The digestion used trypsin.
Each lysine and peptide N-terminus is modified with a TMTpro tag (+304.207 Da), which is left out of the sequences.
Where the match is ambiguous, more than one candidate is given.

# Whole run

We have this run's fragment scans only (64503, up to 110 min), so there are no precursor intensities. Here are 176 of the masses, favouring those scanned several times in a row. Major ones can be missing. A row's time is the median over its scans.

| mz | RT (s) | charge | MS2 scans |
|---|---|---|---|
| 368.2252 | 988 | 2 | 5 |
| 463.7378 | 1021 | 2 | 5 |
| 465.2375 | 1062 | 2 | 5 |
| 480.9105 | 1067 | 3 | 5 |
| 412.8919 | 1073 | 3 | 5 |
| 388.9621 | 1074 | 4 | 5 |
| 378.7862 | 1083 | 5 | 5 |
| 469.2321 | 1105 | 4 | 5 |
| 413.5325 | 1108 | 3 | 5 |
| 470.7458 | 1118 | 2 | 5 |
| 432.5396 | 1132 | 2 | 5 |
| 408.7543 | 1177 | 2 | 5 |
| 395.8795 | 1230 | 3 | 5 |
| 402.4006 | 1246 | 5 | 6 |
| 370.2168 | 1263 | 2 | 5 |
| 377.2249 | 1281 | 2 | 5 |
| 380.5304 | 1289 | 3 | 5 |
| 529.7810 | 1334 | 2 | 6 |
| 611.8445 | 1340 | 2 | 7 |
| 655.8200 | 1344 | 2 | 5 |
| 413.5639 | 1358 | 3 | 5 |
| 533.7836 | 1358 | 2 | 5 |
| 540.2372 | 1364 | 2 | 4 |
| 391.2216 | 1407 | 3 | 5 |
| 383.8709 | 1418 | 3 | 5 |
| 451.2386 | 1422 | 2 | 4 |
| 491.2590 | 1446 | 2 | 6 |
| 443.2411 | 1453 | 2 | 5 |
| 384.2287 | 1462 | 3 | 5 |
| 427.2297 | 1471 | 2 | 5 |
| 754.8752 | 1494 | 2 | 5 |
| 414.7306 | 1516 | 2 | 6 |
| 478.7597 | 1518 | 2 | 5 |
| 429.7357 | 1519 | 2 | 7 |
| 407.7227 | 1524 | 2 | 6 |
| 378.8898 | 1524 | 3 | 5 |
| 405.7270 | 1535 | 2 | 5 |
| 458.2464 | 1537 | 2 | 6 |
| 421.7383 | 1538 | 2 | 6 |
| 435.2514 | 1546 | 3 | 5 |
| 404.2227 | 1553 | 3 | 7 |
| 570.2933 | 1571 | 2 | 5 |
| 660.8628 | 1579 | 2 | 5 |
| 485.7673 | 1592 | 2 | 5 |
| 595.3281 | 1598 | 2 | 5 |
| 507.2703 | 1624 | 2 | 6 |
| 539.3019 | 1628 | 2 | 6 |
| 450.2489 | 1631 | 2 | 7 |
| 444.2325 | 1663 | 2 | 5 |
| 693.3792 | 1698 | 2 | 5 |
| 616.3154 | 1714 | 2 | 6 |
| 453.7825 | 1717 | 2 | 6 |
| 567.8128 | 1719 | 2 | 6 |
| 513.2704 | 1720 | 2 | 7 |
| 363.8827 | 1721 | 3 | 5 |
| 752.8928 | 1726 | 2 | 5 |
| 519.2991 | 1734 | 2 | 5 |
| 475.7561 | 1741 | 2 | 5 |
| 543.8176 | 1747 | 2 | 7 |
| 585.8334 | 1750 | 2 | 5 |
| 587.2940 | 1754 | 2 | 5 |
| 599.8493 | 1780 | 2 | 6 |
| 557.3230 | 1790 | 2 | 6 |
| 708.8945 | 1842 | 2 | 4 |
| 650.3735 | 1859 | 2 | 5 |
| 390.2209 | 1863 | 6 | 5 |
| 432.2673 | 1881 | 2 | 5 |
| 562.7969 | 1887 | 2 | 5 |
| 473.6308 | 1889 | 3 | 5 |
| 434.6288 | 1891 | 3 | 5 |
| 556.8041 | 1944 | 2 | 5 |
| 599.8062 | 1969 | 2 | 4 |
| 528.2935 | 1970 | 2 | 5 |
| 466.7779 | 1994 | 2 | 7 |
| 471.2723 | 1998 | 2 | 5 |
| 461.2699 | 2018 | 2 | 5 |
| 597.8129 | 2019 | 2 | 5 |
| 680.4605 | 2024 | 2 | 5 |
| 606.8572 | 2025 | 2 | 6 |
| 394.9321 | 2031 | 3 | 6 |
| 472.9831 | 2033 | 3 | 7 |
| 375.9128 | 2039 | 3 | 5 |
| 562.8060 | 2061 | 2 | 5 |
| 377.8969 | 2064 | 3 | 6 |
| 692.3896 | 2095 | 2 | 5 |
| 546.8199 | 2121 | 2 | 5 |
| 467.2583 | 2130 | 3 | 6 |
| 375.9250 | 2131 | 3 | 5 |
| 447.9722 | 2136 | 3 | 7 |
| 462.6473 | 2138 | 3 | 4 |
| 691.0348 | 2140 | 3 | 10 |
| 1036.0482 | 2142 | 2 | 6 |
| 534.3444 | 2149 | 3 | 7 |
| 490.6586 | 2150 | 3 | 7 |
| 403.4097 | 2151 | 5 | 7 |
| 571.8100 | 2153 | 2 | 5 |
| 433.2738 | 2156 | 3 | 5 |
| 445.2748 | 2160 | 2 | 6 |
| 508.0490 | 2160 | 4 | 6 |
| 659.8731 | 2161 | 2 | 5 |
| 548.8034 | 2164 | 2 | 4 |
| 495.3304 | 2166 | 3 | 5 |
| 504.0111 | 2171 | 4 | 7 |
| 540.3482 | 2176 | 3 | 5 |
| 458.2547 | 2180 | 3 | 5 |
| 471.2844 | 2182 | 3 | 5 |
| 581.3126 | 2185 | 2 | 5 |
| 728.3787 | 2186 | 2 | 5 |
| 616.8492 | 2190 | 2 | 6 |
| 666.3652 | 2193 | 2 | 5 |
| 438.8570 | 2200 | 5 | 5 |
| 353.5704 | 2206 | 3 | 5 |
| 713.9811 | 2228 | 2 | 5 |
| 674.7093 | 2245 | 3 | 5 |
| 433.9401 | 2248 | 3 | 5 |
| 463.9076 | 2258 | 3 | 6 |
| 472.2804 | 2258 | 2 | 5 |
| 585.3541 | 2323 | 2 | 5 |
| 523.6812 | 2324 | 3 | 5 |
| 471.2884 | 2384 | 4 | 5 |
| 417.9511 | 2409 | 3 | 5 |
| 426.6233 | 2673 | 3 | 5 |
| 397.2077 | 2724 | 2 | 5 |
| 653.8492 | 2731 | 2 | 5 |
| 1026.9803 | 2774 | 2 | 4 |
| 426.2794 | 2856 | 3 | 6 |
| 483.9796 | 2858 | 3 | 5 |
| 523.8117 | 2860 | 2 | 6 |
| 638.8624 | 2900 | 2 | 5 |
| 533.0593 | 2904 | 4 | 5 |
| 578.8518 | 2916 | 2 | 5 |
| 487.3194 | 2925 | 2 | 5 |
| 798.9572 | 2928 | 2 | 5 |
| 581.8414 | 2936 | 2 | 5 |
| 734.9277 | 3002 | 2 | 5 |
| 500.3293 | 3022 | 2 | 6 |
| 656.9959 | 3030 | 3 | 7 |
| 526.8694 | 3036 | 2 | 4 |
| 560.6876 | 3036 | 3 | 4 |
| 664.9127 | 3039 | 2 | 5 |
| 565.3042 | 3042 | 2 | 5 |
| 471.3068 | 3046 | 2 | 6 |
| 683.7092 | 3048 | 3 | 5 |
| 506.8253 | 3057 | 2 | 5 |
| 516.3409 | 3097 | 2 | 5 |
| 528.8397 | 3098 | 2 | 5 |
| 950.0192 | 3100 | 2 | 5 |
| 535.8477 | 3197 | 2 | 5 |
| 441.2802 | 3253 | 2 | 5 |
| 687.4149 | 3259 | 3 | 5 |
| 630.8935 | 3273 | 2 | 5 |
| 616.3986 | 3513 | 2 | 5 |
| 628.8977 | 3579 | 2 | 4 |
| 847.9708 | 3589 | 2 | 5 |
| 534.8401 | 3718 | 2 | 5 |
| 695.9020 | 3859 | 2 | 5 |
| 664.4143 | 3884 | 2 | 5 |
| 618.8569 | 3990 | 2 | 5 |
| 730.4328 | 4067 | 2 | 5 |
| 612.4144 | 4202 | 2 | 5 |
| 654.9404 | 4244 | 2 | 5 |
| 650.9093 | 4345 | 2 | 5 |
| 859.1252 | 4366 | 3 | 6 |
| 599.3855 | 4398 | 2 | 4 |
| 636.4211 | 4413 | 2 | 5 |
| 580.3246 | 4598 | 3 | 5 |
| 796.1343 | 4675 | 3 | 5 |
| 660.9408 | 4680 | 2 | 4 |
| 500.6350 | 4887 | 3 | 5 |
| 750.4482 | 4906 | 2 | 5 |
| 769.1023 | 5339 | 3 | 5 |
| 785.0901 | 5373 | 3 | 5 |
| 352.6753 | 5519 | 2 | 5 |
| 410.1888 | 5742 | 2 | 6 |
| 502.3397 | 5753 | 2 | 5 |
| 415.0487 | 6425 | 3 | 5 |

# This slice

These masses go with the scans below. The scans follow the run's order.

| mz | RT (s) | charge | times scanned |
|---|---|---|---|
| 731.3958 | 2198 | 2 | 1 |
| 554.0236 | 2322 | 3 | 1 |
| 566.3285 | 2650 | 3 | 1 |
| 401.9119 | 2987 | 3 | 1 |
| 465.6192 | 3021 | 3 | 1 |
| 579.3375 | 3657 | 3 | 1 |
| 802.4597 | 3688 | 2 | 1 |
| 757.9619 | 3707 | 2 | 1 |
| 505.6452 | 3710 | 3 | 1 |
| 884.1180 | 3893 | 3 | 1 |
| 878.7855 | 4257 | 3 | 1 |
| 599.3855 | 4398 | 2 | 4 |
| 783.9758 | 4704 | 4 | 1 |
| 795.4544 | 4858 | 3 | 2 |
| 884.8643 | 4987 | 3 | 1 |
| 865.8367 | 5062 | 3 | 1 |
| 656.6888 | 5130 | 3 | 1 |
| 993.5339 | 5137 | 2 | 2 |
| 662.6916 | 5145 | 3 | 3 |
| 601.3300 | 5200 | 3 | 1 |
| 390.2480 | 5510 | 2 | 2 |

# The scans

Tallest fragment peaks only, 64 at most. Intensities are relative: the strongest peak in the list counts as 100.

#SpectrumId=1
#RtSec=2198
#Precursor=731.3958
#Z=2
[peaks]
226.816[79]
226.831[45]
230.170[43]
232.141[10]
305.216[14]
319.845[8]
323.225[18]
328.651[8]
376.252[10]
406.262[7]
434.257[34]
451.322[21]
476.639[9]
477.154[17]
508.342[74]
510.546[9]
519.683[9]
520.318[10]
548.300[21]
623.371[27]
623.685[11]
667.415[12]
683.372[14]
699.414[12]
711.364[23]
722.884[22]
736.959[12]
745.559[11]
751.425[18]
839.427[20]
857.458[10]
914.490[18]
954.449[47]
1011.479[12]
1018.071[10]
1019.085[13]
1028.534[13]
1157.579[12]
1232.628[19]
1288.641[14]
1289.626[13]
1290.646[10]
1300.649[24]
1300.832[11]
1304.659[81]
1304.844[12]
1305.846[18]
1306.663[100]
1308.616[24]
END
Assignment: ENYQN[Deamidated]GK
Confidence: 99%
Identified fragments:
  305.216 tag ion
  406.262 a1
  434.257 b1
  451.322 y1
  508.342 y2
  548.300 b2
  623.371 y3
  683.372 a3
  711.364 b3
  722.884 parent-NH3^2
  751.425 y4
  839.427 b4
  914.490 y5
  954.449 b5
  1011.479 b6
  1028.534 y6

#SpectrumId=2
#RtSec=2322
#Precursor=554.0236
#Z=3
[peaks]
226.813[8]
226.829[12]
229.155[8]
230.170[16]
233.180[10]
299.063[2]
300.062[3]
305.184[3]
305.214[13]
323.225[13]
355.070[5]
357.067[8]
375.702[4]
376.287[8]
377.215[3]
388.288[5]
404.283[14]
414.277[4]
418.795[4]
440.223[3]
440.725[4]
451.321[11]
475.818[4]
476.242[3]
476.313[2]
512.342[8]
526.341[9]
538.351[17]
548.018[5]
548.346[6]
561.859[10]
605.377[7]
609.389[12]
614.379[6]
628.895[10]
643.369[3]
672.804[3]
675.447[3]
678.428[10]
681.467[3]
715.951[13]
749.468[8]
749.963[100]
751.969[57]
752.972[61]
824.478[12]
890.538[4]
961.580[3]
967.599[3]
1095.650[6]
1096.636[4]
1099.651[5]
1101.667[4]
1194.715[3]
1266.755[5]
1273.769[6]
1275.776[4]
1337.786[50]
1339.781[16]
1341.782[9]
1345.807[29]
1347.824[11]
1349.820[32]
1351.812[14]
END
Assignment: VKNTASK
Confidence: 99%
Identified fragments:
  305.214 tag ion
  376.287 a1
  404.283 b1
  418.795 b2^2
  451.321 y1
  475.818 b3^2
  526.341 b4^2
  538.351 y2
  548.018 parent-H2O^3
  548.346 parent-NH3^3
  561.859 b5^2
  605.377 b6^2
  609.389 y3
  628.895 y6^2
  824.478 y5

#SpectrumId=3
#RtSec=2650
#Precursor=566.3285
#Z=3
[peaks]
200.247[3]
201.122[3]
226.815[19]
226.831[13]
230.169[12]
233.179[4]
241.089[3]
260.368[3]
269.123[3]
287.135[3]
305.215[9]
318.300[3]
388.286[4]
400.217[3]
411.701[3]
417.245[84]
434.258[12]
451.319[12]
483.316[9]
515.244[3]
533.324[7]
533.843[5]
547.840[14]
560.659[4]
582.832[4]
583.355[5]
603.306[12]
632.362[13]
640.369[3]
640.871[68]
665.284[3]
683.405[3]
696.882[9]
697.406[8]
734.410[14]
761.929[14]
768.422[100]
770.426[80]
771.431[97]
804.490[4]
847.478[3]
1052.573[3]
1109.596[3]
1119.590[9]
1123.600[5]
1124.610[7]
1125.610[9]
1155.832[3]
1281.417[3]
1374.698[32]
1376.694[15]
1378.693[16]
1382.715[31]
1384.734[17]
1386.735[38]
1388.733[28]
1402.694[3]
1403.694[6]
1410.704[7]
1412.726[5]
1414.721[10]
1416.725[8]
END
Assignment: EVKEADLER
Confidence: 99%
Identified fragments:
  287.135 y2-NH3
  305.215 tag ion
  400.217 y3-NH3
  417.245 y3
  434.258 b1
  483.316 b3^2
  515.244 y4-NH3
  533.324 b2
  547.840 b4^2
  560.659 parent-NH3^3
  582.832 y7^2
  583.355 b5^2
  603.306 y5
  632.362 y8^2
  640.871 b6^2
  697.406 b7^2
  761.929 b8^2

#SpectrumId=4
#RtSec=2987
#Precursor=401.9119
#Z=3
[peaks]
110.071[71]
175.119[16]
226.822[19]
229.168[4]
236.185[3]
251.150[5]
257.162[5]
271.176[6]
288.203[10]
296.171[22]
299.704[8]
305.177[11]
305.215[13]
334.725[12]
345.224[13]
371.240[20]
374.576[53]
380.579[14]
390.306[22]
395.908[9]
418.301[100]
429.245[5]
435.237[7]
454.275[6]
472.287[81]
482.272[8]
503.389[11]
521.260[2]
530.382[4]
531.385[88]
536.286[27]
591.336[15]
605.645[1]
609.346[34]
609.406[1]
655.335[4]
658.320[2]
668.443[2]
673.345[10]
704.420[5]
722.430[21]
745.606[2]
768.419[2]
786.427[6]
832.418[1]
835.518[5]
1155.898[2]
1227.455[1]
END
Assignment: LLHTM[Oxidation]LR
Confidence: 99%
Identified fragments:
  110.071 immonium H
  175.119 y1
  251.150 int LH
  271.176 y2-NH3
  288.203 y2
  305.215 tag ion
  334.725 b3^2
  371.240 y3-CH4SO
  380.579 parent-CH4SO^3
  390.306 a1
  395.908 parent-H2O^3
  418.301 b1
  435.237 y3
  472.287 y4-CH4SO
  503.389 a2
  531.385 b2
  536.286 y4
  609.346 y5-CH4SO
  655.335 y5-H2O
  668.443 b3
  673.345 y5
  722.430 y6-CH4SO
  768.419 y6-H2O
  786.427 y6

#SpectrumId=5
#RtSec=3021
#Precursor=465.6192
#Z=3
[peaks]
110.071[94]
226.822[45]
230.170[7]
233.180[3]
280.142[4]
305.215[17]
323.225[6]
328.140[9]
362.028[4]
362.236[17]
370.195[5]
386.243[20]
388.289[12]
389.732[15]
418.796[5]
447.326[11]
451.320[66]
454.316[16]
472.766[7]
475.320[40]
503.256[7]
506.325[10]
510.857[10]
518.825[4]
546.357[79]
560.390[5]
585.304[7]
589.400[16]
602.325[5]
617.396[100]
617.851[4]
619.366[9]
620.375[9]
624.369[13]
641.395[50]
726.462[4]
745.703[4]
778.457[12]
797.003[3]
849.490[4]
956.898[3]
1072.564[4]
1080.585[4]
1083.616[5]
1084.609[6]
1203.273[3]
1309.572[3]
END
Assignment: GIAAHW[Trp->Kynurenin]K
Confidence: 90%
Identified fragments:
  110.071 immonium H
  280.142 int AAH
  305.215 tag ion
  328.140 int HW[Trp->Kynurenin]
  362.236 b1
  389.732 y3^2
  447.326 a2
  451.320 y1
  472.766 b6^2
  475.320 b2
  546.357 b3
  589.400 a4
  617.396 b4
  624.369 y2-NH3
  641.395 y2
  778.457 y3
  849.490 y4

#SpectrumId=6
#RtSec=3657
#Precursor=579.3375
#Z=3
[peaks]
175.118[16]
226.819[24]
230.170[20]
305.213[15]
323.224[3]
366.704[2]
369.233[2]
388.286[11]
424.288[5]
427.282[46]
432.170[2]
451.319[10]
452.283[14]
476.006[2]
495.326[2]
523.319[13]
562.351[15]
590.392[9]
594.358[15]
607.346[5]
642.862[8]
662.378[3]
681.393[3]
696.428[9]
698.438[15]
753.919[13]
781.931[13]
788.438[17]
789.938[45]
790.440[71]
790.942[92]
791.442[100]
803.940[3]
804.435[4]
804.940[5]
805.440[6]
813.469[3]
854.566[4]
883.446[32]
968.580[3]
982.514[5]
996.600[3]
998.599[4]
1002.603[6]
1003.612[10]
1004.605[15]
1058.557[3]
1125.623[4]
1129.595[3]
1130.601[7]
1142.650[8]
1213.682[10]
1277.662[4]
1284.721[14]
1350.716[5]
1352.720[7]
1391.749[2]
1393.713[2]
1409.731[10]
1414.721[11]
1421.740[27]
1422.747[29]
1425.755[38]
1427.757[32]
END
Assignment: FAASSDVFKR
Confidence: 99%
Identified fragments:
  175.118 y1
  305.213 tag ion
  369.233 y3-NH3^2
  424.288 a1
  427.282 y4^2
  452.283 b1
  495.326 a2
  523.319 b2
  590.392 y2-NH3
  594.358 b3
  607.346 y8^2
  642.862 y9^2
  681.393 b4
  883.446 b6
  968.580 y5
  982.514 b7
  1125.623 y7-NH3
  1129.595 b8
  1142.650 y7
  1213.682 y8
  1284.721 y9

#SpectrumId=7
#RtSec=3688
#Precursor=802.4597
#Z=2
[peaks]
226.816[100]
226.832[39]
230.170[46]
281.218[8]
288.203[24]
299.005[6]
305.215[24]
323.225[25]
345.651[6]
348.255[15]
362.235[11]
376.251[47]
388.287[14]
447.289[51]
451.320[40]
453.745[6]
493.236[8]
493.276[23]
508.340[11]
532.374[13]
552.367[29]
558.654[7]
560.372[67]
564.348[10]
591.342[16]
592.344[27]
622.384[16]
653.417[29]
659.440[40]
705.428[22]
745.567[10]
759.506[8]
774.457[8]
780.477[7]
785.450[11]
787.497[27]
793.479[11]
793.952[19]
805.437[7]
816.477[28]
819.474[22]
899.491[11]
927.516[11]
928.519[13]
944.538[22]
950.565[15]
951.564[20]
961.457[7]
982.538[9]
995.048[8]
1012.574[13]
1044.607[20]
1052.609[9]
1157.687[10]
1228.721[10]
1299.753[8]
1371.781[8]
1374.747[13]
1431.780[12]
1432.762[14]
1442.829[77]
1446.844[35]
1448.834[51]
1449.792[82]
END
Assignment: GMVLNYNGK
Confidence: 99%
Identified fragments:
  305.215 tag ion
  362.235 b1
  451.320 y1
  493.276 b2
  508.340 y2
  564.348 a3
  592.344 b3
  622.384 y3
  705.428 b4
  785.450 y4
  793.952 parent-NH3^2
  819.474 b5
  899.491 y5
  982.538 b6
  1012.574 y6
Probably co-isolated: AALVQYTTK (2+, m/z 801.99): b2 447.289, y2 552.367, b3 560.372, y3 653.417, b4 659.440, b5 787.497, y4 816.477, y5 944.538, b6 950.565

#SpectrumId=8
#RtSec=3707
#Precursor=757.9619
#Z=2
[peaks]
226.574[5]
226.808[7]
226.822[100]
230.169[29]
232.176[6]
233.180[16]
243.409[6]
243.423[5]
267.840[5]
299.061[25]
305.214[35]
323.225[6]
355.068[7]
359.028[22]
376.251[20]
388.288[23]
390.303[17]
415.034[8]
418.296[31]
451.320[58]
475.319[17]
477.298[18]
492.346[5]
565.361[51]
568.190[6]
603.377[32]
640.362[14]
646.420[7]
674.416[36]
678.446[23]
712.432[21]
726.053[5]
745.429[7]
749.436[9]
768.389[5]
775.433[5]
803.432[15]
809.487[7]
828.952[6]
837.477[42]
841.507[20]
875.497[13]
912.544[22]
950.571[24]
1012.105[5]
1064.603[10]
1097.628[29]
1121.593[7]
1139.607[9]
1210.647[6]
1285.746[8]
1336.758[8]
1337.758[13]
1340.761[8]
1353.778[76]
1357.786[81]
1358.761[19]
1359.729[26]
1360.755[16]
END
Assignment: LGQAYLNK
Confidence: 99%
Identified fragments:
  305.214 tag ion
  390.303 a1
  418.296 b1
  451.320 y1
  475.319 b2
  565.361 y2
  603.377 b3
  646.420 a4
  674.416 b4
  678.446 y3
  809.487 a5
  837.477 b5
  841.507 y4
  912.544 y5
  1064.603 b7
  1097.628 y7

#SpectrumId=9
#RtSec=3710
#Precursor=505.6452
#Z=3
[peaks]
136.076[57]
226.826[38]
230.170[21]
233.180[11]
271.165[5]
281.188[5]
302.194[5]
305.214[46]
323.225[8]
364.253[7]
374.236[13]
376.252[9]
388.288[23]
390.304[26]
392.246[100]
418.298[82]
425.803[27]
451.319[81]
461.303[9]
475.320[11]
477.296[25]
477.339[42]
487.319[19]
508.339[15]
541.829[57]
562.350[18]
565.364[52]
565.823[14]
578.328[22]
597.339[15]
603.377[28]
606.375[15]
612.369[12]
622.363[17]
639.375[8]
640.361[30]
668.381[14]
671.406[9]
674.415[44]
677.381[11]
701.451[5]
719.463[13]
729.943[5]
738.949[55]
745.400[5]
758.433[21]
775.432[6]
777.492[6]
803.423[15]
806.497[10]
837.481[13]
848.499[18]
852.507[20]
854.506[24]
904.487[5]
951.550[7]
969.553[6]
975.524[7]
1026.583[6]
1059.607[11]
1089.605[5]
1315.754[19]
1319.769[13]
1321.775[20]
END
The same neutral mass as scan 8, in a different charge state and at about the same time. The peaks in common include that scan's b1, b2, b3, b4, b5, y1 and y2.
Assignment: LGQAYLNK
Confidence: 99%
Identified fragments:
  136.076 immonium Y
  305.214 tag ion
  390.304 a1
  418.298 b1
  451.319 y1
  475.320 b2
  565.364 y2
  603.377 b3
  674.415 b4
  837.481 b5

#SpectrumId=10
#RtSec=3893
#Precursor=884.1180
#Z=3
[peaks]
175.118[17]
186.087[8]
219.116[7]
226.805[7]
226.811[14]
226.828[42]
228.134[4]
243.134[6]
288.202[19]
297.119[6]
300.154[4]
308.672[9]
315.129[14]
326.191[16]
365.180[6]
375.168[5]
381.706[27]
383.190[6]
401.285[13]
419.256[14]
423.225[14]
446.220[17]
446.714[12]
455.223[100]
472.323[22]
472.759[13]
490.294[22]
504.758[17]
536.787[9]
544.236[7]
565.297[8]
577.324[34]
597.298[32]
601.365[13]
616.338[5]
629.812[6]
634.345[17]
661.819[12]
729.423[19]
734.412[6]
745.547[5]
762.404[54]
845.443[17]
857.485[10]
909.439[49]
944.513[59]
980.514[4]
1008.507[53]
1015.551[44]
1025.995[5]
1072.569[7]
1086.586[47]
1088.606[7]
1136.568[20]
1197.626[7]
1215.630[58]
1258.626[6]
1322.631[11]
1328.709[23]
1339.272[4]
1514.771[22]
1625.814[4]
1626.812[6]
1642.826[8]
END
Assignment: NASGQM[Oxidation]VQGEIEAASQQEAIIR
Confidence: 99%
Identified fragments:
  175.118 y1
  186.087 int GQ
  228.134 int VQ
  243.134 int EI
  288.202 y2
  297.119 int QGE-H2O
  300.154 int GEI
  315.129 int QGE
  375.168 int QM[Oxidation]V
  401.285 y3
  419.256 b1
  472.323 y4
  472.759 y8^2
  490.294 b2
  577.324 b3
  601.365 y5
  616.338 b4-H2O
  634.345 b4
  729.423 y6
  734.412 a5
  762.404 b5
  845.443 b6-CH4SO
  857.485 y7
  909.439 b6
  944.513 y8
  980.514 a7
  1008.507 b7
  1015.551 y9
  1072.569 b8-CH4SO
  1086.586 y10
  1136.568 b8
  1197.626 y11-H2O
  1215.630 y11
  1258.626 b10-CH4SO
  1322.631 b10
  1328.709 y12
  1514.771 y14
  1625.814 y15-NH3
  1626.812 y15-NH3 M+1
  1642.826 y15

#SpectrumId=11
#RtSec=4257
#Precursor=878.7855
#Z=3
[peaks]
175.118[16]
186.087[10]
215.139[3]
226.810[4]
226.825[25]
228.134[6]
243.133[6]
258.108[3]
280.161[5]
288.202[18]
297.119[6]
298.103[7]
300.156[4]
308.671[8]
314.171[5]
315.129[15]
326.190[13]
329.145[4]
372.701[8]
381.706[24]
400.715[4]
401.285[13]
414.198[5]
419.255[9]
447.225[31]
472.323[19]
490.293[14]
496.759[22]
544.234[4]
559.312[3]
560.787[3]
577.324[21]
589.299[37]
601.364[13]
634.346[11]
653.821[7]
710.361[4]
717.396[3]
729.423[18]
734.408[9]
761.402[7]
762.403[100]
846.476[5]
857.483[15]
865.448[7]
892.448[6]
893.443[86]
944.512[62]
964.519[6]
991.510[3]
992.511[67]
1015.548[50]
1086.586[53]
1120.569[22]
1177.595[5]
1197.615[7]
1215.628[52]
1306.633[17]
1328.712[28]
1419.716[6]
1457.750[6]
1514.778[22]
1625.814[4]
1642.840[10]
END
Relative to scan 10, this peptide measures about 16.00 Da lighter. The peaks in common include that scan's y7, y8, y9, y10, y11, y12, y14 and y15. Moved by the same mass: that scan's b6 to 893.443, b7 to 992.511, b8 to 1120.569, b10 to 1306.633.
Assignment: NASGQMVQGEIEAASQQEAIIR
Confidence: 99%
Identified fragments:
  175.118 y1
  186.087 int GQ
  215.139 int EI-CO
  228.134 int VQ
  243.133 int EI
  258.108 int QE
  288.202 y2
  297.119 int QGE-H2O
  300.156 int GEI
  314.171 int IEA
  315.129 int QGE
  329.145 int QEA
  401.285 y3
  414.198 int VQGE
  419.255 b1
  472.323 y4
  490.293 b2
  559.312 b3-H2O
  577.324 b3
  601.364 y5
  634.346 b4
  729.423 y6
  734.408 a5
  762.403 b5
  857.483 y7
  865.448 a6
  893.443 b6
  944.512 y8
  964.519 a7
  992.511 b7
  1015.548 y9
  1086.586 y10
  1120.569 b8
  1177.595 b9
  1197.615 y11-H2O
  1215.628 y11
  1306.633 b10
  1328.712 y12
  1419.716 b11
  1457.750 y13
  1514.778 y14
  1625.814 y15-NH3
  1642.840 y15

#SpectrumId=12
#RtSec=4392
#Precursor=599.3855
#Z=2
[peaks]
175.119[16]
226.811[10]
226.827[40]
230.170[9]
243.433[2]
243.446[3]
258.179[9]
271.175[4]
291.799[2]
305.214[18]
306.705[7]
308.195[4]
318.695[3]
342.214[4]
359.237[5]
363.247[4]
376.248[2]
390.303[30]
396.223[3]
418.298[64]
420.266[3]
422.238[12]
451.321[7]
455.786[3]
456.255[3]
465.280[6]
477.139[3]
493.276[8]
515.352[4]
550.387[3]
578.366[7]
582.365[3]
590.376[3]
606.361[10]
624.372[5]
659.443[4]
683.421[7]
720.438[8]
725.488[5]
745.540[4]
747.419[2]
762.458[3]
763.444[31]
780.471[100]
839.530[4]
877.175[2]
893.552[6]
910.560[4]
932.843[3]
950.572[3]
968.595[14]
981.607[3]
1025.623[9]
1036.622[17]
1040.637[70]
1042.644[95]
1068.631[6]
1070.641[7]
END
Assignment: LPPLNALR
Confidence: 98%
Identified fragments:
  175.119 y1
  271.175 y2-NH3
  305.214 tag ion
  308.195 int PPL
  342.214 y6^2
  359.237 y3
  390.303 a1
  396.223 int PLNA
  418.298 b1
  422.238 int PPLN
  456.255 y4-NH3
  493.276 int PPLNA
  515.352 b2
  590.376 parent-H2O^2
  606.361 int PPLNAL
  683.421 y6
  725.488 b4
  763.444 y7-NH3
  780.471 y7
  839.530 b5
  910.560 b6

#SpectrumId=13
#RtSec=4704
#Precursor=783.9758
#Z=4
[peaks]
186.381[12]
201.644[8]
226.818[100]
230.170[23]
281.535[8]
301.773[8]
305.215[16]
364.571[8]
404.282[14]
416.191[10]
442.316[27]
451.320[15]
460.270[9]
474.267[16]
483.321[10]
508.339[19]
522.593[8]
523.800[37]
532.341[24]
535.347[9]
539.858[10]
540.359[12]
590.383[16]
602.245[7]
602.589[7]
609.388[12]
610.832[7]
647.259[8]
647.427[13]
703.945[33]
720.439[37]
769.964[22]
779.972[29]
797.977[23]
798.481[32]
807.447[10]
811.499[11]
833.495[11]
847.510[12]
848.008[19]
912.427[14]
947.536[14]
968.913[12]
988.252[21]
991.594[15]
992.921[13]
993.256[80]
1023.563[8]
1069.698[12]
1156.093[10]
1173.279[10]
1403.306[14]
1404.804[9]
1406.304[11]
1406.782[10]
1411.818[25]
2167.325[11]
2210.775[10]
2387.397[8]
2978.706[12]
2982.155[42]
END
Assignment: VEKITLNMGVGEAIADKK
Confidence: 99%
Identified fragments:
  305.215 tag ion
  404.282 b1
  442.316 y2^2
  451.320 y1
  483.321 b3^2
  535.347 y4^2
  539.858 b4^2
  540.359 b4^2 M+1
  590.383 b5^2
  703.945 b7^2
  720.439 y8^2
  769.964 y9^2
  797.977 b9^2
  798.481 y10^2
  847.510 b10^2
  848.008 b10^2 M+1

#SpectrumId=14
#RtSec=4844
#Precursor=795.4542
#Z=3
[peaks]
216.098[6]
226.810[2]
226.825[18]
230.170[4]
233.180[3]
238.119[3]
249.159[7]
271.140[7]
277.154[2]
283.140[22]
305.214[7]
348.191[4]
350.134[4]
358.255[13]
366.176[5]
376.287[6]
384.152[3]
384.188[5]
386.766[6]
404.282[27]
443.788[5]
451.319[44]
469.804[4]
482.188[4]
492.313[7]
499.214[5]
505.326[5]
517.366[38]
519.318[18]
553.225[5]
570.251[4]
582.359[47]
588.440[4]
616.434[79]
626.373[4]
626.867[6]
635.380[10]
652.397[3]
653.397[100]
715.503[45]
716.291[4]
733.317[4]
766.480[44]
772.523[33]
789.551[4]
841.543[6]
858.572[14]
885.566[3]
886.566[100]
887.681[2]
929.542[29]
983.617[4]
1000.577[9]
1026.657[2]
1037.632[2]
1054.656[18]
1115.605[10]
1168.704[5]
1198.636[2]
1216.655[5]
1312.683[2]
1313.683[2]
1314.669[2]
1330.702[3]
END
Assignment: VLVVGNPANTN[Deamidated]AYIAMK
Confidence: 99%
Identified fragments:
  216.098 int NT
  249.159 int YI-CO
  271.140 int VGN
  277.154 int YI
  283.140 int NPA
  305.214 tag ion
  348.191 int AYI
  350.134 int N[Deamidated]AY
  376.287 a1
  384.188 int PANT
  404.282 b1
  451.319 y1
  499.214 int PANTN[Deamidated]
  517.366 b2
  570.251 int PANTN[Deamidated]A
  582.359 y2
  588.440 a3
  616.434 b3
  653.397 y3
  715.503 b4
  766.480 y4
  772.523 b5
  858.572 a6
  886.566 b6
  929.542 y5
  983.617 b7
  1000.577 y6
  1026.657 a8
  1037.632 b8-NH3
  1054.656 b8
  1115.605 y7
  1168.704 b9
  1198.636 y8-H2O
  1216.655 y8
  1312.683 y9-H2O
  1313.683 y9-H2O M+1
  1330.702 y9

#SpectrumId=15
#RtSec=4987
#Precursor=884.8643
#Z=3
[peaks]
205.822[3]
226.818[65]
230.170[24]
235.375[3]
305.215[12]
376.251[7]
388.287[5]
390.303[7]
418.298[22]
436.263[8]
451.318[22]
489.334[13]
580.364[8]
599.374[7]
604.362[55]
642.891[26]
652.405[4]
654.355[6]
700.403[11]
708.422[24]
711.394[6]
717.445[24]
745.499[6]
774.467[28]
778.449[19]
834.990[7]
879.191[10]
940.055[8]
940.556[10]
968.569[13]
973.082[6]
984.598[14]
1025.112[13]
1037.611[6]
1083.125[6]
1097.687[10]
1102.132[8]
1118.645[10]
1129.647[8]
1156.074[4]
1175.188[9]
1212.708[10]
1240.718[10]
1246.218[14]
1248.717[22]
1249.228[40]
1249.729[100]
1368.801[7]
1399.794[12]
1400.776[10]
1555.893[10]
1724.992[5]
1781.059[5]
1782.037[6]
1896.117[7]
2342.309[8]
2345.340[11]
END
Assignment: LADLGPLIGVDSGKGAEK
Confidence: 99%
Identified fragments:
  305.215 tag ion
  390.303 a1
  418.298 b1
  451.318 y1
  489.334 b2
  580.364 y2
  599.374 y6^2
  604.362 b3
  642.891 y7^2
  700.403 y8^2
  708.422 y4
  717.445 b4
  774.467 b5
  778.449 y10^2
  834.990 y11^2
  879.191 parent-NH3^3
  940.055 y13^2
  940.556 y13^2 M+1
  968.569 y14^2
  973.082 b14^2
  984.598 b7
  1025.112 y15^2
  1097.687 b8
  1368.801 b11
  1399.794 y8
  1555.893 y10

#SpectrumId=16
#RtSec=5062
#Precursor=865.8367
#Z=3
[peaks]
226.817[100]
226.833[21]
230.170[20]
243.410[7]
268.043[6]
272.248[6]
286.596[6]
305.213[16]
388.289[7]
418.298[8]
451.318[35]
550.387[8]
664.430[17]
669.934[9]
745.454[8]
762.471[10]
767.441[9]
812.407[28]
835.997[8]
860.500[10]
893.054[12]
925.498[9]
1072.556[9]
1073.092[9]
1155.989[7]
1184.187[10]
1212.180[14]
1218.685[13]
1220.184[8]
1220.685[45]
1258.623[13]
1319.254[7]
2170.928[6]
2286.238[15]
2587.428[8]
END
Assignment: STFGDLFADQLKNVK
Confidence: 99%
Identified fragments:
  305.213 tag ion
  451.318 y1
  550.387 y2
  664.430 y3
  762.471 y8^2
  812.407 b5
  835.997 y9^2
  925.498 b6
  1072.556 b7
  1073.092 b14^2
  1258.623 b9

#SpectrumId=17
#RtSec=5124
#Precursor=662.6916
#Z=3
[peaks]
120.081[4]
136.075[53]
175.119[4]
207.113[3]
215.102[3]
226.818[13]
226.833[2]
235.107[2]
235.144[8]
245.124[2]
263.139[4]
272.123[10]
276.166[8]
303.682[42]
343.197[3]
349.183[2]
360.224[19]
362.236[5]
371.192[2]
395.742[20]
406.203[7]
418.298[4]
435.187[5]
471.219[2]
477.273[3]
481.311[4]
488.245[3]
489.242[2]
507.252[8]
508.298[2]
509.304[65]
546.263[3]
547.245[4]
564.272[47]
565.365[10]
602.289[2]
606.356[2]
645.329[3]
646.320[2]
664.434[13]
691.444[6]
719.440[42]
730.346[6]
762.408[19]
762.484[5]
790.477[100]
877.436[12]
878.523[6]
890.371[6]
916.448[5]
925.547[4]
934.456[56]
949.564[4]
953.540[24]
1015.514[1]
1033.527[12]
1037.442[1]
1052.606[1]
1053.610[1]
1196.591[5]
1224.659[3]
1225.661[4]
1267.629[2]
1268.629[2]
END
Assignment: GFPLAYVGDVVGTGSSR
Confidence: 99%
Identified fragments:
  120.081 immonium F
  136.075 immonium Y
  175.119 y1
  207.113 int AY-CO
  215.102 int DV
  235.107 int AY
  235.144 int YV-CO
  245.124 y2-NH3
  263.139 int YV
  272.123 int VGD
  349.183 y3
  362.236 b1
  371.192 int VGDV
  406.203 y4
  435.187 int YVGD
  481.311 a2
  489.242 y5-H2O
  507.252 y5
  509.304 b2
  546.263 y6-H2O
  547.245 y6-NH3
  564.272 y6
  606.356 b3
  645.329 y7-H2O
  646.320 y7-NH3
  691.444 a4
  719.440 b4
  762.408 y8
  762.484 a5
  790.477 b5
  877.436 y9
  916.448 y10-H2O
  925.547 a6
  934.456 y10
  953.540 b6
  1015.514 y11-H2O
  1033.527 y11
  1052.606 b7
  1053.610 b7 M+1
  1196.591 y12
  1224.659 b9
  1225.661 b9 M+1
  1267.629 y13
  1268.629 y13 M+1

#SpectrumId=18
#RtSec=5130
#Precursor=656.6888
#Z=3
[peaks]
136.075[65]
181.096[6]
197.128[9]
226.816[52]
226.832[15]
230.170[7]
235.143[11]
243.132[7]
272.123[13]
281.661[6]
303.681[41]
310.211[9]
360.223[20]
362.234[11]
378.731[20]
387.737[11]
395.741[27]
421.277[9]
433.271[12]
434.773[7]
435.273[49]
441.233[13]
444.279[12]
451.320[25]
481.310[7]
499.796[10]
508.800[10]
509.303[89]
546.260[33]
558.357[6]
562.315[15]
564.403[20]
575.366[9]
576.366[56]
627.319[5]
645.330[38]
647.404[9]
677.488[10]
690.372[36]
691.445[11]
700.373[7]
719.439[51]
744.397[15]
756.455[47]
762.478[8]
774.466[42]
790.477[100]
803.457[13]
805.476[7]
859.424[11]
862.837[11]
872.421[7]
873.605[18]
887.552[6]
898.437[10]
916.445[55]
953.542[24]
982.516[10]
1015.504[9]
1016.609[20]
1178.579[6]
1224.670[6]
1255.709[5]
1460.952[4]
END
Assignment: GFPLAYVGDVVGT[Dehydrated]GSSR
Confidence: 35%
Lower-ranked matches: GFPLAYVGDVVGTGS[Dehydrated]SR [25%]; GFPLAYVGDVVGTGSS[Dehydrated]R [25%]
Identified fragments, taking the likeliest candidate:
  136.075 immonium Y
  272.123 int VGD
  362.234 b1
  481.310 a2
  509.303 b2
  546.260 y6
  627.319 y7-H2O
  645.330 y7
  691.445 a4
  719.439 b4
  744.397 y8
  762.478 a5
  790.477 b5
  859.424 y9
  898.437 y10-H2O
  916.445 y10
  953.542 b6
  1015.504 y11
  1178.579 y12

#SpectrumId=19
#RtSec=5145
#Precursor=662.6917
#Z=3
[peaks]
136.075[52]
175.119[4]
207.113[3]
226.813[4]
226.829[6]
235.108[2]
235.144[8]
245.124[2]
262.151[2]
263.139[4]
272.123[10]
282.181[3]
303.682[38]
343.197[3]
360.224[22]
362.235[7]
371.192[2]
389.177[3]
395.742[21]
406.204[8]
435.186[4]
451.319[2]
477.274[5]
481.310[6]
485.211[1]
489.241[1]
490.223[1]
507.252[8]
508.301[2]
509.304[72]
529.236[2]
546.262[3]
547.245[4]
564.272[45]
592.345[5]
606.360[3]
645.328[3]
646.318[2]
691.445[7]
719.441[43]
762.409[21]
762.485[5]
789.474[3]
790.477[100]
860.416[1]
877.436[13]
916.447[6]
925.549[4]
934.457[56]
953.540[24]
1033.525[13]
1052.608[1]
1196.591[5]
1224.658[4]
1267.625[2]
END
The same precursor as scan 17 and at about the same time. The peaks in common include scan 17's y5, y6, y8, y9, y10, y11, y12 and y13.
Assignment: GFPLAYVGDVVGTGSSR
Confidence: 99%
Identified fragments:
  136.075 immonium Y
  175.119 y1
  207.113 int AY-CO
  235.108 int AY
  235.144 int YV-CO
  245.124 y2-NH3
  262.151 y2
  263.139 int YV
  272.123 int VGD
  282.181 int PLA
  362.235 b1
  371.192 int VGDV
  389.177 y4-NH3
  406.204 y4
  435.186 int YVGD
  481.310 a2
  489.241 y5-H2O
  490.223 y5-NH3
  507.252 y5
  509.304 b2
  546.262 y6-H2O
  547.245 y6-NH3
  564.272 y6
  606.360 b3
  645.328 y7-H2O
  646.318 y7-NH3
  691.445 a4
  719.441 b4
  762.409 y8
  762.485 a5
  790.477 b5
  860.416 y9-NH3
  877.436 y9
  916.447 y10-H2O
  925.549 a6
  934.457 y10
  953.540 b6
  1033.525 y11
  1052.608 b7
  1196.591 y12
  1224.658 b9
  1267.625 y13

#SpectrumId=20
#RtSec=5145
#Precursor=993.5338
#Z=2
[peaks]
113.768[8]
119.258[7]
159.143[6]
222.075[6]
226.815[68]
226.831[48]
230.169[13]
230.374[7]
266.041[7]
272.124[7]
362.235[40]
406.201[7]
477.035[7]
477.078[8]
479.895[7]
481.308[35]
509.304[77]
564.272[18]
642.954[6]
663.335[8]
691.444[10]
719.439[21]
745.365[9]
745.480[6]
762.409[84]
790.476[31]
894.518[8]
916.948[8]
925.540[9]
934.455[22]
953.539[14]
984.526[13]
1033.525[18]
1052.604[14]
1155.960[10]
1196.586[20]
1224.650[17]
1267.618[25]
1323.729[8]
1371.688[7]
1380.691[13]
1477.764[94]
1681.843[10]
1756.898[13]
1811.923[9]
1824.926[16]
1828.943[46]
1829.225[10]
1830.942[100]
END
Same neutral mass as scan 17, at another charge and at about the same time. Shared peaks include that scan's b9, y4, y6, y8, y10, y11, y12 and y13.
Assignment: GFPLAYVGDVVGTGSSR
Confidence: 99%
Identified fragments:
  272.124 int VGD
  362.235 b1
  406.201 y4
  481.308 a2
  509.304 b2
  564.272 y6
  663.335 y7
  691.444 a4
  719.439 b4
  762.409 y8
  790.476 b5
  925.540 a6
  934.455 y10
  953.539 b6
  984.526 parent-H2O^2
  1033.525 y11
  1052.604 b7
  1196.586 y12
  1224.650 b9
  1267.618 y13
  1323.729 b10
  1380.691 y14
  1477.764 y15
  1811.923 b16

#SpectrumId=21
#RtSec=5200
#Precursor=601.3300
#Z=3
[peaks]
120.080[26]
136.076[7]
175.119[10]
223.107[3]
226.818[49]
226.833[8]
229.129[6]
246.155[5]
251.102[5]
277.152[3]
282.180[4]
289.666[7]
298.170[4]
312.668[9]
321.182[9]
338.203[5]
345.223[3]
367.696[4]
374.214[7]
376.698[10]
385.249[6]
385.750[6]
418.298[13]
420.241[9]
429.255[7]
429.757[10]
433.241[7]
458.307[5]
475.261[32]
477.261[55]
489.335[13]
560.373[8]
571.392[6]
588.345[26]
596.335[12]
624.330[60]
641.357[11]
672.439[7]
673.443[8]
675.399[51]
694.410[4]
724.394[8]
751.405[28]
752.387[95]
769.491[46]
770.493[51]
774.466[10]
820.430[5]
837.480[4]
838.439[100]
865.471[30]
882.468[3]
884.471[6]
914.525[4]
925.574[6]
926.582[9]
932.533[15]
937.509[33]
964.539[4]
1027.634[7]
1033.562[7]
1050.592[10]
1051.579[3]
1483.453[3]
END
Assignment: DGFQLVSYLTQAR
Confidence: 99%
Identified fragments:
  120.080 immonium F
  136.076 immonium Y
  175.119 y1
  223.107 int SY-CO
  229.129 y2-NH3
  246.155 y2
  251.102 int SY
  277.152 int YL
  367.696 y6-NH3^2
  374.214 y3
  420.241 b1
  475.261 y4
  477.261 b2
  588.345 y5
  596.335 a3
  624.330 b3
  724.394 a4
  751.405 y6
  752.387 b4
  820.430 y7-H2O
  837.480 a5
  838.439 y7
  865.471 b5
  937.509 y8
  964.539 b6
  1033.562 b7-H2O
  1050.592 y9
  1051.579 b7
Probably co-isolated: LAADVTGVPTLLVAR (3+, m/z 600.70): y3 345.223, y4 458.307, b2 489.335, b3 560.373, y5 571.392, y6 672.439, b4 675.399, y7 769.491, b5 774.466, y9 925.574, b7 932.533

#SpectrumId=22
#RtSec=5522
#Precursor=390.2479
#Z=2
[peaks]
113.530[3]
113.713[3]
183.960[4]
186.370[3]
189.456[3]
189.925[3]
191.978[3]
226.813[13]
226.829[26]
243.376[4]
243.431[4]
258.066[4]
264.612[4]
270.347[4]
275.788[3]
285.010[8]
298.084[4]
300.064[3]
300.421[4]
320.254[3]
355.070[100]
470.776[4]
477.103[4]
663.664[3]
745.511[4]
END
Assignment: none found

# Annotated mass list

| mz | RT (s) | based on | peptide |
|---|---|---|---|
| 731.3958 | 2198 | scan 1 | ENYQN[Deamidated]GK |
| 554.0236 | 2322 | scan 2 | VKNTASK |
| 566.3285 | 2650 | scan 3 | EVKEADLER |
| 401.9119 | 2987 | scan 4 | LLHTM[Oxidation]LR |
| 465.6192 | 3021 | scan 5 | GIAAHW[Trp->Kynurenin]K |
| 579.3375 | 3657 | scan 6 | FAASSDVFKR |
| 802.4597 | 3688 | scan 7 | GMVLNYNGK |
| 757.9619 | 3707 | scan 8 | LGQAYLNK |
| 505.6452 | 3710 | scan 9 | LGQAYLNK |
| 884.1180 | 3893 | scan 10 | NASGQM[Oxidation]VQGEIEAASQQEAIIR |
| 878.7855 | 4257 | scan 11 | NASGQMVQGEIEAASQQEAIIR |
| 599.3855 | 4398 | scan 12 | LPPLNALR |
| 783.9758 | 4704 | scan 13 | VEKITLNMGVGEAIADKK |
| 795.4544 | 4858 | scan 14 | VLVVGNPANTN[Deamidated]AYIAMK |
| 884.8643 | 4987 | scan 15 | LADLGPLIGVDSGKGAEK |
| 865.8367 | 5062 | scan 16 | STFGDLFADQLKNVK |
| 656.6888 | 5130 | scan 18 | GFPLAYVGDVVGT[Dehydrated]GSSR (site uncertain) |
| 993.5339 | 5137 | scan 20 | GFPLAYVGDVVGTGSSR |
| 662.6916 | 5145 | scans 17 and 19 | GFPLAYVGDVVGTGSSR |
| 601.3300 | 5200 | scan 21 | DGFQLVSYLTQAR |
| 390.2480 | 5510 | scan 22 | unknown |